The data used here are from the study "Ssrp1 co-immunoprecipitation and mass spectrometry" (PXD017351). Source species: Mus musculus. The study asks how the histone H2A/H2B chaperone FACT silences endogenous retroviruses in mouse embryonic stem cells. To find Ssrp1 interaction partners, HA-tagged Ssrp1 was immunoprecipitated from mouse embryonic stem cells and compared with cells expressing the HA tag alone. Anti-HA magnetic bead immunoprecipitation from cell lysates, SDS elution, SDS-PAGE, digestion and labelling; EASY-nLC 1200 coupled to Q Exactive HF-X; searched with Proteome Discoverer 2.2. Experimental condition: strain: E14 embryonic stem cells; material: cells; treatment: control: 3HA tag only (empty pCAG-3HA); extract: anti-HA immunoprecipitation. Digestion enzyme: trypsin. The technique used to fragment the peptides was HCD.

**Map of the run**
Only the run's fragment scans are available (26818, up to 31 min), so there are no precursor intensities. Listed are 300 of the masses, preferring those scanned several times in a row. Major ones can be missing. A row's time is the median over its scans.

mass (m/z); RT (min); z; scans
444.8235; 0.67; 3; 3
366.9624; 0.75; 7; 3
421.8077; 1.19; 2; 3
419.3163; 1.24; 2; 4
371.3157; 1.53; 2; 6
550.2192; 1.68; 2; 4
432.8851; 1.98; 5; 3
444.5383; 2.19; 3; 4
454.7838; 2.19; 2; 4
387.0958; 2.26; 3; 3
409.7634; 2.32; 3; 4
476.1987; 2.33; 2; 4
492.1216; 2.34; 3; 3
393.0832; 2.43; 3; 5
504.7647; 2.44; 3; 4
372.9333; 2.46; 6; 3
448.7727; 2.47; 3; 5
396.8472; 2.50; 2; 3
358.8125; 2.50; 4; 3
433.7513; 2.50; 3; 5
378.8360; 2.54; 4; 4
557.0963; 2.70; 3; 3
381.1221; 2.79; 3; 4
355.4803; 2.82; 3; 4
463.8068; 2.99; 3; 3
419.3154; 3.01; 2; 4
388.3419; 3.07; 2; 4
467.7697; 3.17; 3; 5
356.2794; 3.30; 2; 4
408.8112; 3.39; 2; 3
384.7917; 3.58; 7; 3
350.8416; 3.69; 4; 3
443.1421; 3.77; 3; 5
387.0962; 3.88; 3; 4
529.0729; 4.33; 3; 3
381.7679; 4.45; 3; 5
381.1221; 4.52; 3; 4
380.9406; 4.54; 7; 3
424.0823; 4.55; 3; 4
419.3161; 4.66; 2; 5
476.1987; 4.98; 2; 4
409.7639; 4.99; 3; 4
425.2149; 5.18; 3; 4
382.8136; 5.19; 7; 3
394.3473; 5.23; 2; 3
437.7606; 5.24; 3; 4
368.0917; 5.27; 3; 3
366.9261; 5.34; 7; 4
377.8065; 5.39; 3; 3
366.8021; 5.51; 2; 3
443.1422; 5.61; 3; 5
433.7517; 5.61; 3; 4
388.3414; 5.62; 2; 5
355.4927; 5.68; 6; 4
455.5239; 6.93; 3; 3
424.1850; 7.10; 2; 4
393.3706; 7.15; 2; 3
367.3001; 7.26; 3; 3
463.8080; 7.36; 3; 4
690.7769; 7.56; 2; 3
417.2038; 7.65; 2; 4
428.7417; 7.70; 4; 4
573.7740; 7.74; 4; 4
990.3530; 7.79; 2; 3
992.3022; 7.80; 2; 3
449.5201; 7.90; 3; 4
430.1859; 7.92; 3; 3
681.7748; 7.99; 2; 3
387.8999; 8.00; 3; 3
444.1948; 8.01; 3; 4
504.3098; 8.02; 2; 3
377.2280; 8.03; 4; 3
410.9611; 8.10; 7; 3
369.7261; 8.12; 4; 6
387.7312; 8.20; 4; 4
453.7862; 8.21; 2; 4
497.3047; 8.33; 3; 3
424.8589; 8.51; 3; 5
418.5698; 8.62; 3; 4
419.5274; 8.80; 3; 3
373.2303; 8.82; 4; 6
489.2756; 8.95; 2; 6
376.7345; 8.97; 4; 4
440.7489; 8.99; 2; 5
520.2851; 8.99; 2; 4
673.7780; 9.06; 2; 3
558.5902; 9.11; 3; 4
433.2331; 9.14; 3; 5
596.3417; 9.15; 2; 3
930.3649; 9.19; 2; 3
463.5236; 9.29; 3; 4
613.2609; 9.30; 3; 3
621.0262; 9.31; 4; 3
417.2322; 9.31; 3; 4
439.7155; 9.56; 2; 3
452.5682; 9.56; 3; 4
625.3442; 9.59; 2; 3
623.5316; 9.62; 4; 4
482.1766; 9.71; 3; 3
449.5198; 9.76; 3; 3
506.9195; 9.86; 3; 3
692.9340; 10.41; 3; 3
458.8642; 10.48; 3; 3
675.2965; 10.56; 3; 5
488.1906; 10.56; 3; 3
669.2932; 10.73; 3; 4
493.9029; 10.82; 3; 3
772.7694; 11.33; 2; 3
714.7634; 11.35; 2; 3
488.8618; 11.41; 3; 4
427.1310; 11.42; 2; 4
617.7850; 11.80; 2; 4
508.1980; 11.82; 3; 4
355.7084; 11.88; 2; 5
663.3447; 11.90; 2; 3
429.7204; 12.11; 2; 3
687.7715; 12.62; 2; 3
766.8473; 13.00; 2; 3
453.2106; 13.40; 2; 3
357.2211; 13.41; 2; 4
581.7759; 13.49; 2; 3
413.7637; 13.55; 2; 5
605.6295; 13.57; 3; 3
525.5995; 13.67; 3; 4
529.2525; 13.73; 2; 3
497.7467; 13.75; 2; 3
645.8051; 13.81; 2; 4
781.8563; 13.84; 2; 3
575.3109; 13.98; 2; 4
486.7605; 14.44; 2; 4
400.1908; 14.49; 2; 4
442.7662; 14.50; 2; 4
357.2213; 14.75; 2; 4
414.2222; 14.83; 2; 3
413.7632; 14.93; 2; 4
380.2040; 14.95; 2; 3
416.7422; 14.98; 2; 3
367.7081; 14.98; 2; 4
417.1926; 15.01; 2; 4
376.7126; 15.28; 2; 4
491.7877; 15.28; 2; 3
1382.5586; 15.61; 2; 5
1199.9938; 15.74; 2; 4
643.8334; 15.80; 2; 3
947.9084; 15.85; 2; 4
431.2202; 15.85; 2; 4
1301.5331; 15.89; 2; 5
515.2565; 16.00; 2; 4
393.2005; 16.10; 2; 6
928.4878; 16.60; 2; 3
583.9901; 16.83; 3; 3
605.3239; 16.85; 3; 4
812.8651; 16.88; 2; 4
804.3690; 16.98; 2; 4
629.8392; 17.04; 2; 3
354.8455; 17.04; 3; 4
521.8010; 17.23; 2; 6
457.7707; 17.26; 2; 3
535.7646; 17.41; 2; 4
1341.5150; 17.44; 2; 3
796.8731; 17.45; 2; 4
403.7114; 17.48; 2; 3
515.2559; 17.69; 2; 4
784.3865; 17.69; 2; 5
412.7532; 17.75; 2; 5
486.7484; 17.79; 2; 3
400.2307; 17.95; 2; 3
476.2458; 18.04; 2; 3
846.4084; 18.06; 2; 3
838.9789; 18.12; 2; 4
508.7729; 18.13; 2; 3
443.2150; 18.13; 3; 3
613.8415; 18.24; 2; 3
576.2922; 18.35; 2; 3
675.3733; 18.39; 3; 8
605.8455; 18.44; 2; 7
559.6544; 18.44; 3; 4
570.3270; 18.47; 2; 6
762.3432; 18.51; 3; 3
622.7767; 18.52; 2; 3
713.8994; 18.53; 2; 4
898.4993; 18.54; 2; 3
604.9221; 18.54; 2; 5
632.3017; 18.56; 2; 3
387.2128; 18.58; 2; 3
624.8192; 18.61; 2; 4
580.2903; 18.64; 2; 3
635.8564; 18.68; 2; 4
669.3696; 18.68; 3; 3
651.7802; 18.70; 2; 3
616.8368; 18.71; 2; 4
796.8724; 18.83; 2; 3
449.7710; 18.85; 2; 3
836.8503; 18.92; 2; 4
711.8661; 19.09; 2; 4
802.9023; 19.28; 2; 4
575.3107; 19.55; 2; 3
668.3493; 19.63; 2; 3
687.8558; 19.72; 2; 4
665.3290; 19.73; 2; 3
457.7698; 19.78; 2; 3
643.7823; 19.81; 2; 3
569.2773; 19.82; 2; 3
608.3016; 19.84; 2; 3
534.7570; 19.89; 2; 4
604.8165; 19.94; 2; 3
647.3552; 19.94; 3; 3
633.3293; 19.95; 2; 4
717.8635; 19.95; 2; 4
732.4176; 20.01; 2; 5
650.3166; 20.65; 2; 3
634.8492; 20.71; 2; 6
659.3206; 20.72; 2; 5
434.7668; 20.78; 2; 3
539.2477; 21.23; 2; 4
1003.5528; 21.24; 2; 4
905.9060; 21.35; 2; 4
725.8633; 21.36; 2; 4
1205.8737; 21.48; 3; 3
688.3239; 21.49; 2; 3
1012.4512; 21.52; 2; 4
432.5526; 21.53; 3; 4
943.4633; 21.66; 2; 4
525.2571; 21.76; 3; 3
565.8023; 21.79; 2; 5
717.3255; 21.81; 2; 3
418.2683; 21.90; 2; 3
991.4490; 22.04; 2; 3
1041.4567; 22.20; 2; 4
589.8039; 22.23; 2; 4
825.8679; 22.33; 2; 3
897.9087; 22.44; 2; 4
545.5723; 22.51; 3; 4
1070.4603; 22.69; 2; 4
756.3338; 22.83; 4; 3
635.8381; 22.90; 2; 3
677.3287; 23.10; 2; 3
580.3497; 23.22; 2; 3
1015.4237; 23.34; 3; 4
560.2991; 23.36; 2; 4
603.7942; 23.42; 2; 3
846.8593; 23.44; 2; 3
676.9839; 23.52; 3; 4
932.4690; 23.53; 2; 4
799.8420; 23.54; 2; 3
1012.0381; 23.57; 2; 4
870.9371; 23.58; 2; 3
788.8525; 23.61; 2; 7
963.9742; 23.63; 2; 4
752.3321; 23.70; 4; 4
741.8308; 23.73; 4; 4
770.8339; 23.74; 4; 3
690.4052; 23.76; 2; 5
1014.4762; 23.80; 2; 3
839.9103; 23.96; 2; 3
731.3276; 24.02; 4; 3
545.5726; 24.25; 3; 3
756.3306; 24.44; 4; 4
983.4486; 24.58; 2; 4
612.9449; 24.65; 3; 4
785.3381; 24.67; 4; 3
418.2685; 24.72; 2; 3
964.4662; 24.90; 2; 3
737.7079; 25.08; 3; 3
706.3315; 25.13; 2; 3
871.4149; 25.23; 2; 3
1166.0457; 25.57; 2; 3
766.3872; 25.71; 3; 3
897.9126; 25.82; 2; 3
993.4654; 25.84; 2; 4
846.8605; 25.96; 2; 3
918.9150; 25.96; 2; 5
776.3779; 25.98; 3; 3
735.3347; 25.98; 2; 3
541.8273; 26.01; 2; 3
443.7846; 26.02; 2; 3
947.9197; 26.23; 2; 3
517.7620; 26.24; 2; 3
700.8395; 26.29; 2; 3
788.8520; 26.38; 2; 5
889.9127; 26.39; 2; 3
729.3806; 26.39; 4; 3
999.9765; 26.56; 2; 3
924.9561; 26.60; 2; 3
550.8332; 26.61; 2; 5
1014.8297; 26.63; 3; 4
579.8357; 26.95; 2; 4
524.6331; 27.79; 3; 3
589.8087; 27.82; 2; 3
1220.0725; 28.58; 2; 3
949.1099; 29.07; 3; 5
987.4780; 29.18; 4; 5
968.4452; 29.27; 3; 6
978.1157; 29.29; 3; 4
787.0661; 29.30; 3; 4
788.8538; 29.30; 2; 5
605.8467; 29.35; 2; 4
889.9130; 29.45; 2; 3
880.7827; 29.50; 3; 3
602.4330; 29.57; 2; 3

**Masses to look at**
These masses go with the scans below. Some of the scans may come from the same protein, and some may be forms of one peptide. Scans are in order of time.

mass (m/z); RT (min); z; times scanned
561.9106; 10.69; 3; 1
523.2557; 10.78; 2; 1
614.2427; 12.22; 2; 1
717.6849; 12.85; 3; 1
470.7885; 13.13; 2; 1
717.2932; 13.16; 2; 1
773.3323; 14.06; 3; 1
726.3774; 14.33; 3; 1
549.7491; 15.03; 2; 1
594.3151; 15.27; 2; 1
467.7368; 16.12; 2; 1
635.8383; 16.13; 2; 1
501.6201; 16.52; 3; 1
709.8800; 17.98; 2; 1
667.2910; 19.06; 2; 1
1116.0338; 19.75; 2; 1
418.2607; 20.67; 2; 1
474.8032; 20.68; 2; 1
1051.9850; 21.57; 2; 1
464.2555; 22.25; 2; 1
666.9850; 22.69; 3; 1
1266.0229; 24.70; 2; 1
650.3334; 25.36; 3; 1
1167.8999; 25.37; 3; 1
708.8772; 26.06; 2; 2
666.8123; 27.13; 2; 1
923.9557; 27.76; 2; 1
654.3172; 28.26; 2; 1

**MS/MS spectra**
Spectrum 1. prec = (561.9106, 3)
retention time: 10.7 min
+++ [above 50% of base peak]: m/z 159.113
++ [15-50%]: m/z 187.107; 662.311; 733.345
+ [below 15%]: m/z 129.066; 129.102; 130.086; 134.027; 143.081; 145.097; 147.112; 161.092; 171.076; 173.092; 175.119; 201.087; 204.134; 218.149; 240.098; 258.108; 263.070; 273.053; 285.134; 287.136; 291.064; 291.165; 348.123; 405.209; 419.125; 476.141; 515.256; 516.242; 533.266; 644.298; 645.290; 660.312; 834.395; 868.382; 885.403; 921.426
Fragment assignments: y1 +K at 147.112; y2 +G at 204.134; y3 +S at 291.165; y4 +N at 405.209; y5 +Q at 533.266; y6 +E at 662.311; y7 +A at 733.345; y8 +T at 834.395; y9 +S at 921.426; b2 +SV at 187.107; b3 +C[+58.0055] at 348.123; y1-H2O at 129.102; y1-NH3 at 130.086; y5-H2O at 515.256; y5-NH3 at 516.242; y6-H2O at 644.298; y6-NH3 at 645.290; a2 at 159.113; int TA-CO at 145.097; int TA at 173.092; int AE at 201.087; int EQ-H2O at 240.098; int EQ at 258.108; int C[+58.0055]E-CO at 263.070; int C[+58.0055]E-H2O at 273.053; int QGT at 287.136; int C[+58.0055]E at 291.064; int C[+58.0055]EQ at 419.125; int C[+58.0055]EQG at 476.141
Match: SVC[+58.0055]EQGTSTAEQNSGK
Assignment confidence: 0.90

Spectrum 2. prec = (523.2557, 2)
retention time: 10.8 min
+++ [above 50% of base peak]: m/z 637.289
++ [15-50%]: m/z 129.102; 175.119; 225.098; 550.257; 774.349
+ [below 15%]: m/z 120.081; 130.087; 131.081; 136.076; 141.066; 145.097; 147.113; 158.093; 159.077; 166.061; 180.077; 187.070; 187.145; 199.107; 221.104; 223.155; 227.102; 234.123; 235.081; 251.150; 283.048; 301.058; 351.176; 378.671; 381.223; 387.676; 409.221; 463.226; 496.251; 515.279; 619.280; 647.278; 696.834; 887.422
Fragment assignments: y1 +R at 175.119; y5 at 463.226; y6 +S at 550.257; y7 +S at 637.289; y8 +H at 774.349; y8++ at 387.676; b2 +SA at 159.077; b4 +IH at 409.221; b5 +S at 496.251; y1-NH3 at 158.093; y7-H2O at 619.280; y8-H2O++ at 378.671; b2-H2O at 141.066; a2 at 131.081; a4 at 381.223; int IH-CO at 223.155; int HS at 225.098; int IH at 251.150
Match: SAIHSSGSSGR
Assignment confidence: 0.99

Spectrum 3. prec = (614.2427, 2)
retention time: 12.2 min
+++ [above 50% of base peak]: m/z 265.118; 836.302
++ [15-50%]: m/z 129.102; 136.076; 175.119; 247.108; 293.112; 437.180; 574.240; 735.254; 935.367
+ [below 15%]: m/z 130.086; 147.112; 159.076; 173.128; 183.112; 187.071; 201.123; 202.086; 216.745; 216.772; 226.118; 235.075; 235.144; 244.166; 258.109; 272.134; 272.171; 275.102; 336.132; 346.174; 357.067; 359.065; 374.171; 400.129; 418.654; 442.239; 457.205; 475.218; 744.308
Fragment assignments: y1 +R at 175.119; y2 +C[+58.0055] at 336.132; y3 +T at 437.180; y4 +H at 574.240; y5 +C[+58.0055] at 735.254; y6 +T at 836.302; y6++ at 418.654; y7 +V at 935.367; b2 +EY at 293.112; b2-H2O at 275.102; b3-H2O at 374.171; b4-H2O at 475.218; a2 at 265.118; int VT-CO at 173.128; int VT-H2O at 183.112; int VT at 201.123; int TC[+58.0055]H at 400.129; Y immonium at 136.076
Match: EYVTC[+58.0055]HTC[+58.0055]R
Assignment confidence: 0.90

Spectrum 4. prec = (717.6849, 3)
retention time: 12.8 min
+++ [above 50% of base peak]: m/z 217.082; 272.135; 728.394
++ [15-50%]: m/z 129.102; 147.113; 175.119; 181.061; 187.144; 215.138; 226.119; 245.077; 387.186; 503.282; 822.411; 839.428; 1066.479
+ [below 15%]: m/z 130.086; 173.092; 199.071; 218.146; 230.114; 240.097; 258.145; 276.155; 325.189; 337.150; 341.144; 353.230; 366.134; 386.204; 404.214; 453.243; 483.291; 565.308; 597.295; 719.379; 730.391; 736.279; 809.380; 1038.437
Fragment assignments: y1 +K at 147.113; y2 +E at 276.155; y3 +Q at 404.214; y4 +V at 503.282; y6 +PQ at 728.394; b2 +DE at 245.077; b5 +PVR at 597.295; b7 +PD at 809.380; b9 +QE at 1066.479; y1-H2O at 129.102; y1-NH3 at 130.086; y2-H2O at 258.145; y3-H2O at 386.204; y3-NH3 at 387.186; y7-NH3 at 839.428; a2 at 217.082; int QP at 226.119; int TQ at 230.114; int PQV at 325.189; int PDQ at 341.144; int PVR at 353.230; int QPQV at 453.243; int PVRPD at 565.308
Match: DEPVRPDQETQQPQVQEK
Assignment confidence: 0.99

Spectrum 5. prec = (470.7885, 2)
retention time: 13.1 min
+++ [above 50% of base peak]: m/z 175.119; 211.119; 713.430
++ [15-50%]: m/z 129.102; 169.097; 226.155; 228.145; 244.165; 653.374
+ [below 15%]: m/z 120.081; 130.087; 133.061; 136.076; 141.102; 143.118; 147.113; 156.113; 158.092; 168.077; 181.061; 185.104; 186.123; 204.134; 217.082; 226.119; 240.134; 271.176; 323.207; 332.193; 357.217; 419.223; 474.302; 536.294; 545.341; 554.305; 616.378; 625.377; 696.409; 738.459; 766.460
Fragment assignments: y1 +R at 175.119; y4 +SVL at 474.302; y5 +A at 545.341; y6 +A at 616.378; y7 +P at 713.430; y7++ at 357.217; b2 +AR at 228.145; b6 at 554.305; b7 +V at 653.374; b8 +L at 766.460; y1-NH3 at 158.092; y2-NH3 at 271.176; y7-NH3 at 696.409; b2-NH3 at 211.119; b6-H2O at 536.294; a7 at 625.377; a8 at 738.459; int PA-CO at 141.102; int PA at 169.097; int PAA at 240.134
Match: ARPAASVLR
Assignment confidence: 0.99

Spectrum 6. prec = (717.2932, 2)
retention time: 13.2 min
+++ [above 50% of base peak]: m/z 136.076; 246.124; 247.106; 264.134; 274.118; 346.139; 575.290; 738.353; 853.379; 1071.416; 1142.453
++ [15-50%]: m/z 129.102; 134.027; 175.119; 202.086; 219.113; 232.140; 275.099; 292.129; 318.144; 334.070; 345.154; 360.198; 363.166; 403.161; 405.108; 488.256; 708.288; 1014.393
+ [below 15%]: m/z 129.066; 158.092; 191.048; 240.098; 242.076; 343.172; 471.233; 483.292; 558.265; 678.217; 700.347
Fragment assignments: y1 +R at 175.119; y2 +G at 232.140; y3 +Q at 360.198; y4 +Q at 488.256; y5 +S at 575.290; y6 +Y at 738.353; y7 +D at 853.379; y8 +C[+58.0055] at 1014.393; y9 +G at 1071.416; y10 +A at 1142.453; b2 +QY at 292.129; b3 +A at 363.166; y1-NH3 at 158.092; y3-NH3 at 343.172; y4-NH3 at 471.233; y5-NH3 at 558.265; b2-H2O at 274.118; b2-NH3 at 275.099; b3-H2O at 345.154; b3-NH3 at 346.139; b4-NH3 at 403.161; b6-H2O at 678.217; a2 at 264.134; precursor-H2O++ at 708.288; int AG at 129.066; int GC[+58.0055]D at 334.070; int AGC[+58.0055]D at 405.108; Y immonium at 136.076
Match: QYAGC[+58.0055]DYSQQGR
Assignment confidence: 0.90

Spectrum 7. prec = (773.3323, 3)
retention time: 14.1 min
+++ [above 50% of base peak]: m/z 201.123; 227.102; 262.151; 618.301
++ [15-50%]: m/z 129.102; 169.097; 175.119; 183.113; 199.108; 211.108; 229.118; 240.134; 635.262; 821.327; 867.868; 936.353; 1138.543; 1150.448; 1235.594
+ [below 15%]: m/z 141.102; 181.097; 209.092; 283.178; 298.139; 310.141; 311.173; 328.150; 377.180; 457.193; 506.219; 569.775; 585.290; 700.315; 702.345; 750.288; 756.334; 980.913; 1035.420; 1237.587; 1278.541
Fragment assignments: y1 +R at 175.119; y2 +S at 262.151; y3 +D at 377.180; y4 +E at 506.219; y5 +E at 635.262; y6 +D at 750.288; y7 +A at 821.327; y8 +D at 936.353; y9 +V at 1035.420; y10 +D at 1150.448; y11 +K at 1278.541; y15++ at 867.868; y17++ +PE at 980.913; b2 +EV at 229.118; b2-H2O at 211.108; a2 at 201.123; int EPT-H2O at 310.141; int EPT at 328.150; int EPTE at 457.193; int PTEEK at 585.290; int PTEEKD at 700.315
Match: EVEPEPTEEKDVDADEEDSR
Assignment confidence: 0.99

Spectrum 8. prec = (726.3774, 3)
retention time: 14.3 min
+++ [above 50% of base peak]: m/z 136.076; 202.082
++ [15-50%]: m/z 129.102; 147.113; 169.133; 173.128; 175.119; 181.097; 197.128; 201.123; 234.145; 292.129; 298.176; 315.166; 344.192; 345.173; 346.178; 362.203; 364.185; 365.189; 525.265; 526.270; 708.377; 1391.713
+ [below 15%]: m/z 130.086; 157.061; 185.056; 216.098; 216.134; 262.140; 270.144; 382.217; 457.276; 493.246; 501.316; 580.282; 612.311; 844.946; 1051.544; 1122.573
Fragment assignments: y1 +K at 147.113; y4 +PTR at 501.316; y10 at 1051.544; y10++ at 526.270; y11 +A at 1122.573; y14 +PTA at 1391.713; y17++ +PVT at 844.946; b2 +SN at 202.082; b3 +I at 315.166; y1-H2O at 129.102; y1-NH3 at 130.086; b2-NH3 at 185.056; int PTA at 270.144; int PVT at 298.176
Match: SNISSPVTPTAASSSSTTPTRK
Assignment confidence: 0.90

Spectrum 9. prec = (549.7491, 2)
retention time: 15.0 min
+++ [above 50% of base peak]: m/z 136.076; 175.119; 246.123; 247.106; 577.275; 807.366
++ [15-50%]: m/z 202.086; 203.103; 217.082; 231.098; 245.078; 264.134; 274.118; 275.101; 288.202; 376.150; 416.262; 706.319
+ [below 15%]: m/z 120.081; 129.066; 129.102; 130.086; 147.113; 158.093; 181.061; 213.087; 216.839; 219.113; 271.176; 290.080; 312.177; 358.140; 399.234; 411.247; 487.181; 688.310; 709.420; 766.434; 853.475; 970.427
Fragment assignments: y1 +R at 175.119; y2 +L at 288.202; y3 +Q at 416.262; y4 +C[+58.0055] at 577.275; y5 +E at 706.319; y6 +T at 807.366; y7 +Y at 970.427; y1-NH3 at 158.093; y2-NH3 at 271.176; y3-NH3 at 399.234; y5-H2O at 688.310; b2-H2O at 274.118; b2-NH3 at 275.101; b3-NH3 at 376.150; a2 at 264.134; int TE-CO at 203.103; int TE-H2O at 213.087; int TE at 231.098; int C[+58.0055]Q at 290.080; Y immonium at 136.076
Match: QYTEC[+58.0055]QLR
Assignment confidence: 0.90

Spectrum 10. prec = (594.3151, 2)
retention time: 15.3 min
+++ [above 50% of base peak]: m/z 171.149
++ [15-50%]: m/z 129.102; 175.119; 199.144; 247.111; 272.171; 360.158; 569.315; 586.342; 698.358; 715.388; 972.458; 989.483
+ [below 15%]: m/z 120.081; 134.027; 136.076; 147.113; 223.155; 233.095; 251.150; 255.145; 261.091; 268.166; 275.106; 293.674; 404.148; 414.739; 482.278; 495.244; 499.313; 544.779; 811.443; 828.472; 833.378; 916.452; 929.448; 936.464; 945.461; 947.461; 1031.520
Fragment assignments: y1 +R at 175.119; y2 +P at 272.171; y4 +AR at 499.313; y5 +S at 586.342; y5++ at 293.674; y6 +E at 715.388; y7 +L at 828.472; y7++ at 414.739; y8 +C[+58.0055] at 989.483; y8++ at 495.244; y9++ +V at 544.779; b2 +VV at 199.144; b3 +C[+58.0055] at 360.158; b8 at 916.452; y2-NH3 at 255.145; y4-NH3 at 482.278; y5-NH3 at 569.315; y6-NH3 at 698.358; y7-NH3 at 811.443; y8-NH3 at 972.458; a2 at 171.149; int VC[+58.0055]-CO at 233.095; int C[+58.0055]L-CO at 247.111; int VC[+58.0055] at 261.091; int C[+58.0055]L at 275.106; int C[+58.0055]LE at 404.148
Match: VVC[+58.0055]LESARPR
Assignment confidence: 0.90

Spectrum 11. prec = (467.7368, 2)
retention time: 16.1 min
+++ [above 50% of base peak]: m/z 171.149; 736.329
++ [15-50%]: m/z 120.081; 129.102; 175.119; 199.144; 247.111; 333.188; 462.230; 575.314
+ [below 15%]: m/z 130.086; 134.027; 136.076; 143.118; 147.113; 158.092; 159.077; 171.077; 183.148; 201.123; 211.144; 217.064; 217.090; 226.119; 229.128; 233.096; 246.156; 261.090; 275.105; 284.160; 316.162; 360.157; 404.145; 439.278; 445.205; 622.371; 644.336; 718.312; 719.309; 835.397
Relative to scan 10, the neutral mass is about 253.16 Da lighter. Recurring here: scan 10's b2, b3 and y1. Shifted by that mass: scan 10's y4 to 246.156 (y2 here), y5 to 333.188 (y3 here), y6 to 462.230 (y4 here), y7 to 575.314 (y5 here), y8 to 736.329 (y6 here).
Fragment assignments: y1 +R at 175.119; y2 +A at 246.156; y3 +S at 333.188; y4 +E at 462.230; y5 +L at 575.314; y6 +C[+58.0055] at 736.329; y7 +V at 835.397; b2 +VV at 199.144; b3 +C[+58.0055] at 360.157; y1-NH3 at 158.092; y2-NH3 at 229.128; y3-NH3 at 316.162; y4-NH3 at 445.205; y6-H2O at 718.312; y6-NH3 at 719.309; a2 at 171.149; int SA at 159.077; int VC[+58.0055]-CO at 233.096; int C[+58.0055]L-CO at 247.111; int VC[+58.0055] at 261.090; int C[+58.0055]L at 275.105; int C[+58.0055]LE at 404.145
Match: VVC[+58.0055]LESAR
Assignment confidence: 0.90

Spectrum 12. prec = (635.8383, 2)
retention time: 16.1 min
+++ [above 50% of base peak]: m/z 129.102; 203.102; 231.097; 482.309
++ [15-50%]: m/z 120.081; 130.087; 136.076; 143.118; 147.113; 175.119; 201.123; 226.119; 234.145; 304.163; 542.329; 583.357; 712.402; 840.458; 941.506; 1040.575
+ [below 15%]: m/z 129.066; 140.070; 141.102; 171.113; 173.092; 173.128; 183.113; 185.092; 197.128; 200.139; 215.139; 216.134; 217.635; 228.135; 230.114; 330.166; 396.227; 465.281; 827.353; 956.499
Fragment assignments: y1 +R at 175.119; y4 +PPL at 482.309; y5 +T at 583.357; y6 +E at 712.402; y7 +Q at 840.458; y8 +T at 941.506; y9 +V at 1040.575; b2 +TE at 231.097; b3 +V at 330.166; y4-NH3 at 465.281; a2 at 203.102; int VT-CO at 173.128; int VT-H2O at 183.113; int VT at 201.123; int TQ at 230.114
Match: TEVTQETPPLR
Assignment confidence: 0.99

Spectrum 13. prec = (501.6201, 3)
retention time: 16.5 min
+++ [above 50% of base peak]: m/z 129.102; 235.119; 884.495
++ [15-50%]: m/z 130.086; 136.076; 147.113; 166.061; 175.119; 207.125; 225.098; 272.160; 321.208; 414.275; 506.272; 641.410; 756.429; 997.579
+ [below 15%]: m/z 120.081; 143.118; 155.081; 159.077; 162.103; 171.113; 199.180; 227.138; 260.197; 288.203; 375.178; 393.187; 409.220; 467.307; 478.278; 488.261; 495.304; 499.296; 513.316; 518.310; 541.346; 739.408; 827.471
Fragment assignments: y1 +K at 147.113; y2 +L at 260.197; y4 +PG at 414.275; y6 +AR at 641.410; y6++ at 321.208; y7 +D at 756.429; y8 +A at 827.471; y9 +G at 884.495; y10 +L at 997.579; y10++ at 499.296; b2 +PH at 235.119; b4 +SA at 393.187; b5 +L at 506.272; y1-H2O at 129.102; y1-NH3 at 130.086; y7-NH3 at 739.408; b4-H2O at 375.178; b5-H2O at 488.261; a2 at 207.125; a5 at 478.278; int LG-CO at 143.118; int PG at 155.081; int SA at 159.077; int LG at 171.113; int HS at 225.098; int SAL at 272.160; int HSAL at 409.220
Match: PHSALLGADARPGLK
Assignment confidence: 0.99

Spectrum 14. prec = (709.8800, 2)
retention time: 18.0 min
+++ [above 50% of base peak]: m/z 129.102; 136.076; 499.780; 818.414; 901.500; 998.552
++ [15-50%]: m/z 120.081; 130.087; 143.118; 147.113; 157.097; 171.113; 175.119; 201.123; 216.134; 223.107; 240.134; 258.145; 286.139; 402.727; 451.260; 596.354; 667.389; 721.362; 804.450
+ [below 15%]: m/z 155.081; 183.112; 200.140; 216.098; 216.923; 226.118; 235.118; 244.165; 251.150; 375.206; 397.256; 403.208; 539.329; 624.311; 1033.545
Fragment assignments: y1 +R at 175.119; y5 at 539.329; y6 +G at 596.354; y7 +A at 667.389; y8 +H at 804.450; y8++ at 402.727; y9 +P at 901.500; y10 +P at 998.552; y10++ at 499.780; b2 +GL at 171.113; b3 +S at 258.145; b3-H2O at 240.134; a2 at 143.118; int GP at 155.081; int LS-H2O at 183.112; int LS at 201.123; int AGP at 226.118; int PH at 235.118; int PPHA at 403.208; Y immonium at 136.076
Match: GLSYPPHAGPGPLR
Assignment confidence: 0.99

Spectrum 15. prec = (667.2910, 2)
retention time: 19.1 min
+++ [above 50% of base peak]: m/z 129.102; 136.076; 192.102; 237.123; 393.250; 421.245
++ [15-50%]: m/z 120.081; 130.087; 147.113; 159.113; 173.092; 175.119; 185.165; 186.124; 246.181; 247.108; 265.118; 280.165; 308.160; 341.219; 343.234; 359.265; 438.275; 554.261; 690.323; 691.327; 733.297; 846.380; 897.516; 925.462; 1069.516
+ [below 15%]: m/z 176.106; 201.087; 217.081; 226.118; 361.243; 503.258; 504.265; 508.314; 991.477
Fragment assignments: y1 +R at 175.119; y5 at 733.297; y6 +I at 846.380; b2 +AE at 201.087; a2 at 173.092; Y immonium at 136.076
Match: AEDTAIYYC[+58.0055]AR
Assignment confidence: 0.90

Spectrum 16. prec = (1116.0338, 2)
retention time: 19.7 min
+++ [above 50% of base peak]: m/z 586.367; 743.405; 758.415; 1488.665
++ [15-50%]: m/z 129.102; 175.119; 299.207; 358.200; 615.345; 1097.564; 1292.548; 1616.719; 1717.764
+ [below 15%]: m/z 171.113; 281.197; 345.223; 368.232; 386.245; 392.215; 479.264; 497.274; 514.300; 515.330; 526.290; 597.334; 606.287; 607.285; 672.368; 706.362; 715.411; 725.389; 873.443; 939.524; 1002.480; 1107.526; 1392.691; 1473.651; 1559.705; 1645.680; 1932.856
Fragment assignments: y1 +R at 175.119; y3 +GI at 345.223; y5 +GL at 515.330; y6 +A at 586.367; y8 +GD at 758.415; y9 +D at 873.443; y10 +E at 1002.480; y12 +C[+58.0055]E at 1292.548; y14 +PV at 1488.665; y15 +A at 1559.705; y16 +G at 1616.719; y17 +T at 1717.764; y19 +SQ at 1932.856; b3 +KGI at 299.207; b5 +SQ at 514.300; b6 +T at 615.345; b7 +G at 672.368; b8 +A at 743.405; b10 +PV at 939.524; b14 at 1473.651; b3-H2O at 281.197; b4-H2O at 368.232; b5-NH3 at 497.274; b6-H2O at 597.334; b8-H2O at 725.389; b12-H2O++ at 606.287; a8 at 715.411; precursor-NH3++ at 1107.526; int GI at 171.113
Match: KGISQTGAPVC[+58.0055]EEDGDAGLGIR
Assignment confidence: 0.90

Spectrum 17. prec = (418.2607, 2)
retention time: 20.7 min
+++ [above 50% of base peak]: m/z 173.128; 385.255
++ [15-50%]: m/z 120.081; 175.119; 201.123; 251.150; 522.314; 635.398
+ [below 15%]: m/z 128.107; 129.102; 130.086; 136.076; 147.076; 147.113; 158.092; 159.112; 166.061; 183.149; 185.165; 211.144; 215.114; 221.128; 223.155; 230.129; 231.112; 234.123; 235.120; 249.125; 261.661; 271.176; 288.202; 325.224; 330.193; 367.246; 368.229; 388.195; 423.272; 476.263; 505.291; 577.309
Fragment assignments: y1 +R at 175.119; y2 +L at 288.202; y3 +P at 385.255; y4 +H at 522.314; y4++ at 261.661; y5 +L at 635.398; b2 +TV at 201.123; y1-NH3 at 158.092; y2-NH3 at 271.176; y3-H2O at 367.246; y3-NH3 at 368.229; y4-NH3 at 505.291; a2 at 173.128; int PL-CO at 183.149; int PL at 211.144; int LH-CO at 223.155; int HP at 235.120; int LH at 251.150
Match: TVLHPLR
Assignment confidence: 0.99

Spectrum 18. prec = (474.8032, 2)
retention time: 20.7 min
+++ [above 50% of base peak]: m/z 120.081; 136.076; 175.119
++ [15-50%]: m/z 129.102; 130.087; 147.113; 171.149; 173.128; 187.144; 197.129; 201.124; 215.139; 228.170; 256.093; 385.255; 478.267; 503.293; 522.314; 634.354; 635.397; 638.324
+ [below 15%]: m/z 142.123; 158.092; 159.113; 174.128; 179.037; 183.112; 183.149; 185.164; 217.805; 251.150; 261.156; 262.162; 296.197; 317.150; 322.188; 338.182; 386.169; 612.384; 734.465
Relative to scan 17, the neutral mass is about 113.09 Da heavier. Shared peaks include scan 17's y1, y3, y4 and y5.
Fragment assignments: y1 +R at 175.119; y3 +PL at 385.255; y4 +H at 522.314; y5 +L at 635.397; y6 +V at 734.465; b2 +LT at 215.139; y1-NH3 at 158.092; b2-H2O at 197.129; b3-H2O at 296.197; a2 at 187.144
Match: LTVLHPLR
Assignment confidence: 0.99

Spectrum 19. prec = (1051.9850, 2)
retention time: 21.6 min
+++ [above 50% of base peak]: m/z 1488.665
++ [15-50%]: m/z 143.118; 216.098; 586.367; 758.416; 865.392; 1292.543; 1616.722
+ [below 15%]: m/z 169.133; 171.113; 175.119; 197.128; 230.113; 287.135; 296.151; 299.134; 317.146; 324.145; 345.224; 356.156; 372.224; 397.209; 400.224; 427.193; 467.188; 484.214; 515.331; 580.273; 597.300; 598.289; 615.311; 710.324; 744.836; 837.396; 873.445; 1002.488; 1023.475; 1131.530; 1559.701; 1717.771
Against scan 16, the neutral mass is about 128.10 Da lighter. Shared peaks include scan 16's y8, y9, y10, y12, y14, y15, y16 and y17. Moved by the same mass: that scan's b3 to 171.113 (b2 here), b8 to 615.311 (b7 here).
Fragment assignments: y1 +R at 175.119; y3 +GI at 345.224; y5 +GL at 515.331; y6 +A at 586.367; y8 +GD at 758.416; y9 +D at 873.445; y10 +E at 1002.488; y11 +E at 1131.530; y12 +C[+58.0055] at 1292.543; y14 +PV at 1488.665; y14++ at 744.836; y15 +A at 1559.701; y16 +G at 1616.722; y17 +T at 1717.771; y20++ +ISQ at 1023.475; b2 +GI at 171.113; b7 at 615.311; b7-H2O at 597.300; b7-NH3 at 598.289; a2 at 143.118; int PV-CO at 169.133; int PV at 197.128; int SQ at 216.098; int QT at 230.113; int QTG at 287.135; int SQT-H2O at 299.134; int SQT at 317.146
Match: GISQTGAPVC[+58.0055]EEDGDAGLGIR
Assignment confidence: 0.90

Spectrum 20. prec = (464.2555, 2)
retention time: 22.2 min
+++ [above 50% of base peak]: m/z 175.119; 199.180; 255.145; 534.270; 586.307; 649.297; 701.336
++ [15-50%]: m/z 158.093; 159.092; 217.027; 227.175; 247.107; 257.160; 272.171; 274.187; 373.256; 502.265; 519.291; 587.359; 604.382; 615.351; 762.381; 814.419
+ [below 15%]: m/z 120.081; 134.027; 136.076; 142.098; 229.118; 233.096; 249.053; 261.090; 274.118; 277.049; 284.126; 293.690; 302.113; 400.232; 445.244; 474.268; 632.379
Fragment assignments: y1 +R at 175.119; y2 +P at 272.171; y3 +Q at 400.232; y4 +W at 586.307; y5 +D at 701.336; y6 +L at 814.419; b2 +IL at 227.175; y1-NH3 at 158.093; y2-NH3 at 255.145; a2 at 199.180; int LD at 229.118; int DW-CO at 274.118; int DW at 302.113; W immonium at 159.092
Match: ILDWQPR
Assignment confidence: 0.99

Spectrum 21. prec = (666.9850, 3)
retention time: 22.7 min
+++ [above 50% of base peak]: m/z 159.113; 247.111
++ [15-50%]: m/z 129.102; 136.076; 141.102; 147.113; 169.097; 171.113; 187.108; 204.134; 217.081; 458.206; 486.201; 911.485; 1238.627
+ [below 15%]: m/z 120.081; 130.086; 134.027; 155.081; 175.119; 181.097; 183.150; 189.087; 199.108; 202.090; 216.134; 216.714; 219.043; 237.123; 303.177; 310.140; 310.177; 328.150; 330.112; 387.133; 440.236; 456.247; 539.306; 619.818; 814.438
Fragment assignments: y1 +R at 175.119; y2 +Q at 303.177; y3 +H at 440.236; y4 +V at 539.306; y6 +FQ at 814.438; y7 +P at 911.485; y7++ at 456.247; y10 +PTE at 1238.627; y10++ at 619.818; a1 at 134.027; a2 at 247.111; int PTE-H2O at 310.140; int PTE at 328.150; int PAC[+58.0055] at 330.112; int PAC[+58.0055]G at 387.133; int PAC[+58.0055]GV at 486.201; F immonium at 120.081
Match: C[+58.0055]IPAC[+58.0055]GVPTEPFQVHQR at M+1
Assignment confidence: 0.90

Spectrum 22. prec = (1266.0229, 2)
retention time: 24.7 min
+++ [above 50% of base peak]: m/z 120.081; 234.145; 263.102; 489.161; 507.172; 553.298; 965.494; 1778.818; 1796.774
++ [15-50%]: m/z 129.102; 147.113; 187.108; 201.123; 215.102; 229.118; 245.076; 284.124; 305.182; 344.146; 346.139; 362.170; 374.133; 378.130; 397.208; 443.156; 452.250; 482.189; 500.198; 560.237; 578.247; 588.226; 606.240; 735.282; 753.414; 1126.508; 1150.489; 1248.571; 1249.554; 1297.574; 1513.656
Fragment assignments: y1 +K at 147.113; y2 +S at 234.145; y3 +A at 305.182; y4 +F at 452.250; y5 +T at 553.298; y7 +SL at 753.414; y9 +PD at 965.494; y10 +C[+58.0055] at 1126.508; y12 +GN at 1297.574; y14 +SE at 1513.656; y17 +PAD at 1796.774; b2 +ED at 245.076; b4 +FD at 507.172; b5 +V at 606.240; b6 +E at 735.282; y1-H2O at 129.102; b3-H2O at 374.133; b4-H2O at 489.161; b5-H2O at 588.226; a5 at 578.247; int DV-CO at 187.108; int SL at 201.123; int DV at 215.102; int VE at 229.118; int DF at 263.102; int PAD at 284.124; int DVE at 344.146; int FDV at 362.170; int DFD at 378.130; int VEPA at 397.208; int PADSE at 500.198; F immonium at 120.081
Match: EDFDVEPADSEGNC[+58.0055]PDSLTFASK
Assignment confidence: 0.90

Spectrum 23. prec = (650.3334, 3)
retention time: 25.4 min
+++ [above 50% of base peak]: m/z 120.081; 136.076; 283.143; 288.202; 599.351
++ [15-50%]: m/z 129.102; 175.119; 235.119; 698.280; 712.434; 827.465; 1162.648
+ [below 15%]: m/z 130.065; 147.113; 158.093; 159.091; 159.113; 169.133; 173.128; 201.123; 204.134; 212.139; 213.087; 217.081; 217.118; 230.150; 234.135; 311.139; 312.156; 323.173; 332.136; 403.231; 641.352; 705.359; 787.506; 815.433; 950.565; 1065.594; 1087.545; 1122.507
Fragment assignments: y1 +R at 175.119; y2 +L at 288.202; y3 +D at 403.231; y5 +PV at 599.351; y6 +I at 712.434; y7 +D at 827.465; y9 +C[+58.0055]V at 1087.545; y12++ +PPQ at 705.359; b2 +FY at 311.139; y1-NH3 at 158.093; a2 at 283.143; int TK-H2O at 212.139; int TK at 230.150; int PVD at 312.156; int PPQ at 323.173; int PPQC[+58.0055]VD at 698.280; F immonium at 120.081; Y immonium at 136.076
Match: FYTKPPQC[+58.0055]VDIPVDLR
Assignment confidence: 0.90

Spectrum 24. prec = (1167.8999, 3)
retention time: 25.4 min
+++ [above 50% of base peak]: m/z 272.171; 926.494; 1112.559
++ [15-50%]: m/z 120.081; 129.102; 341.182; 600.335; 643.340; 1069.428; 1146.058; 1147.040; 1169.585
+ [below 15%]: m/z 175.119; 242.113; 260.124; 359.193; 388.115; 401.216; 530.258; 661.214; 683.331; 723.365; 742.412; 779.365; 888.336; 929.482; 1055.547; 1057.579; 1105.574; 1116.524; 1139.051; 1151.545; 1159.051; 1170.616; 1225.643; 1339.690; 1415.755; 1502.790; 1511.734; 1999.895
Fragment assignments: y1 +R at 175.119; y2 +P at 272.171; y3 +E at 401.216; y4 +E at 530.258; y5 +L at 643.340; y8 +PSV at 926.494; y9 +E at 1055.547; y10 +G at 1112.559; y11 +I at 1225.643; y12 +N at 1339.690; y14 +GD at 1511.734; y18 at 1999.895; b3 +SAT at 260.124; b4 +V at 359.193; b8 at 742.412; b15 at 1415.755; b16 +S at 1502.790; b3-H2O at 242.113; b4-H2O at 341.182; int PC[+58.0055]E at 388.115; int PC[+58.0055]ETGD at 661.214; F immonium at 120.081
Match: SATVKPGTVGAAEFVSPC[+58.0055]ETGDNIGEPSVLEEPR
Assignment confidence: 0.90

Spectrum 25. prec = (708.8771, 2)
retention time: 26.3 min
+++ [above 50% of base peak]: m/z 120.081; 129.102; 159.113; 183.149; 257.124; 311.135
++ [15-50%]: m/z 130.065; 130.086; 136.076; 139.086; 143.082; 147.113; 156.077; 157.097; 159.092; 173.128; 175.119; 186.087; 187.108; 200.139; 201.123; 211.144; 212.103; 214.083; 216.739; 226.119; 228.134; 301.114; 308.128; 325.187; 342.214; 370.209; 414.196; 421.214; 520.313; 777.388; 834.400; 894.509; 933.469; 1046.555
Fragment assignments: y1 +K at 147.113; y2 +C[+58.0055] at 308.128; y3 +I at 421.214; y6 +ENL at 777.388; y7 +G at 834.400; y8 +V at 933.469; y9 +L at 1046.555; b2 +AA at 143.082; b3 +N at 257.124; b4 +I at 370.209; y1-H2O at 129.102; y1-NH3 at 130.086; a4 at 342.214; int GEN at 301.114; int GENL at 414.196
Match: AANILVGENLIC[+58.0055]K at M+1
Assignment confidence: 0.90

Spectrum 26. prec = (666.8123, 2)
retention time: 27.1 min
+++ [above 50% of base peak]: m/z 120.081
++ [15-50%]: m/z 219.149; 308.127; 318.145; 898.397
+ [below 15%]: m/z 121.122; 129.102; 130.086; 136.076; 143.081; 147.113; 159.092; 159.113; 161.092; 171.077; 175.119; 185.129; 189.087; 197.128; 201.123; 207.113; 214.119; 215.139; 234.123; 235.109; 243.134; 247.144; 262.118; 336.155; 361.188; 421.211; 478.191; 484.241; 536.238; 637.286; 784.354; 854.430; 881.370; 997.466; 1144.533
Fragment assignments: y1 +K at 147.113; y2 +C[+58.0055] at 308.127; y3 +I at 421.211; y4 +D at 536.238; y5 +T at 637.286; y6 +F at 784.354; y7 +N at 898.397; y8 +V at 997.466; y9 +F at 1144.533; b2 +TS at 189.087; b3 +F at 336.155; y1-H2O at 129.102; y1-NH3 at 130.086; y7-NH3 at 881.370; b2-H2O at 171.077; b3-H2O at 318.145; a2 at 161.092; int SF-CO at 207.113; int VN at 214.119; int FV-CO at 219.149; int NF-CO at 234.123; int SF at 235.109; int FV at 247.144; int NF at 262.118; int FVN at 361.188; int NFTD at 478.191; F immonium at 120.081
Match: TSFVNFTDIC[+58.0055]K
Assignment confidence: 0.90

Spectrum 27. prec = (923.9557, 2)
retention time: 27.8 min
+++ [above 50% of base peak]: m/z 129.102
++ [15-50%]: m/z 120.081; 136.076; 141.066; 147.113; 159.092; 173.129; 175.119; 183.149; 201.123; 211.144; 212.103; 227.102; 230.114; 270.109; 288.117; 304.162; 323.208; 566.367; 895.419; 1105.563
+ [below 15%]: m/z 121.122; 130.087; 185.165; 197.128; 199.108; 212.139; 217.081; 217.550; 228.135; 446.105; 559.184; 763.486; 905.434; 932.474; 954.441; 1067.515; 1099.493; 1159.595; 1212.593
Fragment assignments: y1 +R at 175.119; y8 at 954.441; y9 +L at 1067.515; b2 +SE at 217.081; b3 +A at 288.117; b3-H2O at 270.109; F immonium at 120.081
Match: SEAIIEHLC[+58.0055]ASEFALR
Assignment confidence: 0.90

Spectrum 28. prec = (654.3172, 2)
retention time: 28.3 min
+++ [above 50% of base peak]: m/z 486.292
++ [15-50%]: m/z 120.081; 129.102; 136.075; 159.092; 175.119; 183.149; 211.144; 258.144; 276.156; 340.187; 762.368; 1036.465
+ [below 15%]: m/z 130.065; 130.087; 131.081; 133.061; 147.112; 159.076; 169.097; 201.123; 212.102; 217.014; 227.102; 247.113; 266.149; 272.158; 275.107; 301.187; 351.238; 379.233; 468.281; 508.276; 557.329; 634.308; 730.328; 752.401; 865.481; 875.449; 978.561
Fragment assignments: y1 +R at 175.119; y4 +SWW at 634.308; y5 +Q at 762.368; y6 +I at 875.449; y7 +C[+58.0055] at 1036.465; b2 +SA at 159.076; b3 +I at 272.158; a2 at 131.081; W immonium at 159.092
Match: SAIC[+58.0055]IQSWWR
Assignment confidence: 0.90

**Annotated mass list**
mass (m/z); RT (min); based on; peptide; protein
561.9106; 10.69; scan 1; SVC[+58.0055]EQGTSTAEQNSGK; Tp53bp1
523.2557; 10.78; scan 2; SAIHSSGSSGR; Tp53bp1
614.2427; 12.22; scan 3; EYVTC[+58.0055]HTC[+58.0055]R; Eif2s2
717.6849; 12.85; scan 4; DEPVRPDQETQQPQVQEK; Tp53bp1
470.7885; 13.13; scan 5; ARPAASVLR; Lemd2
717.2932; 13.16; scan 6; QYAGC[+58.0055]DYSQQGR; Yipf5
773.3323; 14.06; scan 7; EVEPEPTEEKDVDADEEDSR; Eif2s2
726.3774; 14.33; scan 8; SNISSPVTPTAASSSSTTPTRK; Tp53bp1
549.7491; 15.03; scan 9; QYTEC[+58.0055]QLR; Tp53bp1
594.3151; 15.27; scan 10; VVC[+58.0055]LESARPR; Lemd2
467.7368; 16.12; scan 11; VVC[+58.0055]LESAR; Lemd2
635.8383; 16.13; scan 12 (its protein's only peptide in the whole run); TEVTQETPPLR; Zfp42 (rests on one peptide)
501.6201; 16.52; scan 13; PHSALLGADARPGLK; Lemd2
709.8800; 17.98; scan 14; GLSYPPHAGPGPLR; Lemd2
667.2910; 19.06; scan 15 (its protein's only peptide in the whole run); AEDTAIYYC[+58.0055]AR; Ig heavy chain V regions TEPC 15/S107/HPCM1/HPCM2/HPCM3 (P01787) (rests on one peptide)
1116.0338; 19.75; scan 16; KGISQTGAPVC[+58.0055]EEDGDAGLGIR; Tp53bp1
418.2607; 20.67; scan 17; TVLHPLR; Yipf5
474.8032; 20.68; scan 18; LTVLHPLR; Yipf5
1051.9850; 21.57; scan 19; GISQTGAPVC[+58.0055]EEDGDAGLGIR; Tp53bp1
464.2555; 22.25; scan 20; ILDWQPR; Tp53bp1
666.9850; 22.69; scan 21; C[+58.0055]IPAC[+58.0055]GVPTEPFQVHQR at M+1; C1s1
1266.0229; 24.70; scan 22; EDFDVEPADSEGNC[+58.0055]PDSLTFASK; C1s1
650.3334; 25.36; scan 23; FYTKPPQC[+58.0055]VDIPVDLR; Sfrp1
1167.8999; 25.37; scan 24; SATVKPGTVGAAEFVSPC[+58.0055]ETGDNIGEPSVLEEPR; Tp53bp1
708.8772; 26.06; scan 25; AANILVGENLIC[+58.0055]K at M+1; Yes1
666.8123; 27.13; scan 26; TSFVNFTDIC[+58.0055]K; Eif2s2
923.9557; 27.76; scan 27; SEAIIEHLC[+58.0055]ASEFALR; Sfrp1
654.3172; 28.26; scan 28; SAIC[+58.0055]IQSWWR; Myo1c

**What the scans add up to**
- Scans 1, 2, 4, 8, 9, 16, 19, 20 and 24: 9 peptides of TP53-binding protein 1 (Tp53bp1, P70399). These scans cover residues 832-849, 1173-1188, 1319-1329, 1362-1383, 1628-1649, 1683-1716, 1771-1778 and 1856-1862 of its 1969 residues.
- Scans 3, 7 and 26: 3 peptides of Eukaryotic translation initiation factor 2 subunit 2 (Eif2s2, Q99L45). These scans cover residues 43-62, 215-225 and 275-283 of its 331 residues.
- Scans 5, 10, 11, 13 and 14: 5 peptides of LEM domain-containing protein 2 (Lemd2, Q6DVA0). These scans cover residues 82-90, 128-141, 180-194 and 361-370 of its 511 residues.
- Scans 6, 17 and 18: 3 peptides of Protein YIPF5 (Yipf5, Q9EQQ2). These scans cover residues 38-49 and 108-115 of its 257 residues.
- Scans 21 and 22: 2 peptides of Complement C1s-1 subcomponent (C1s1, Q8CG14). These scans cover residues 221-243 and 421-437 of its 688 residues.
- Scans 23 and 27: 2 peptides of Secreted frizzled-related protein 1 (Sfrp1, Q8C4U3). These scans cover residues 51-66 and 195-210 of its 314 residues.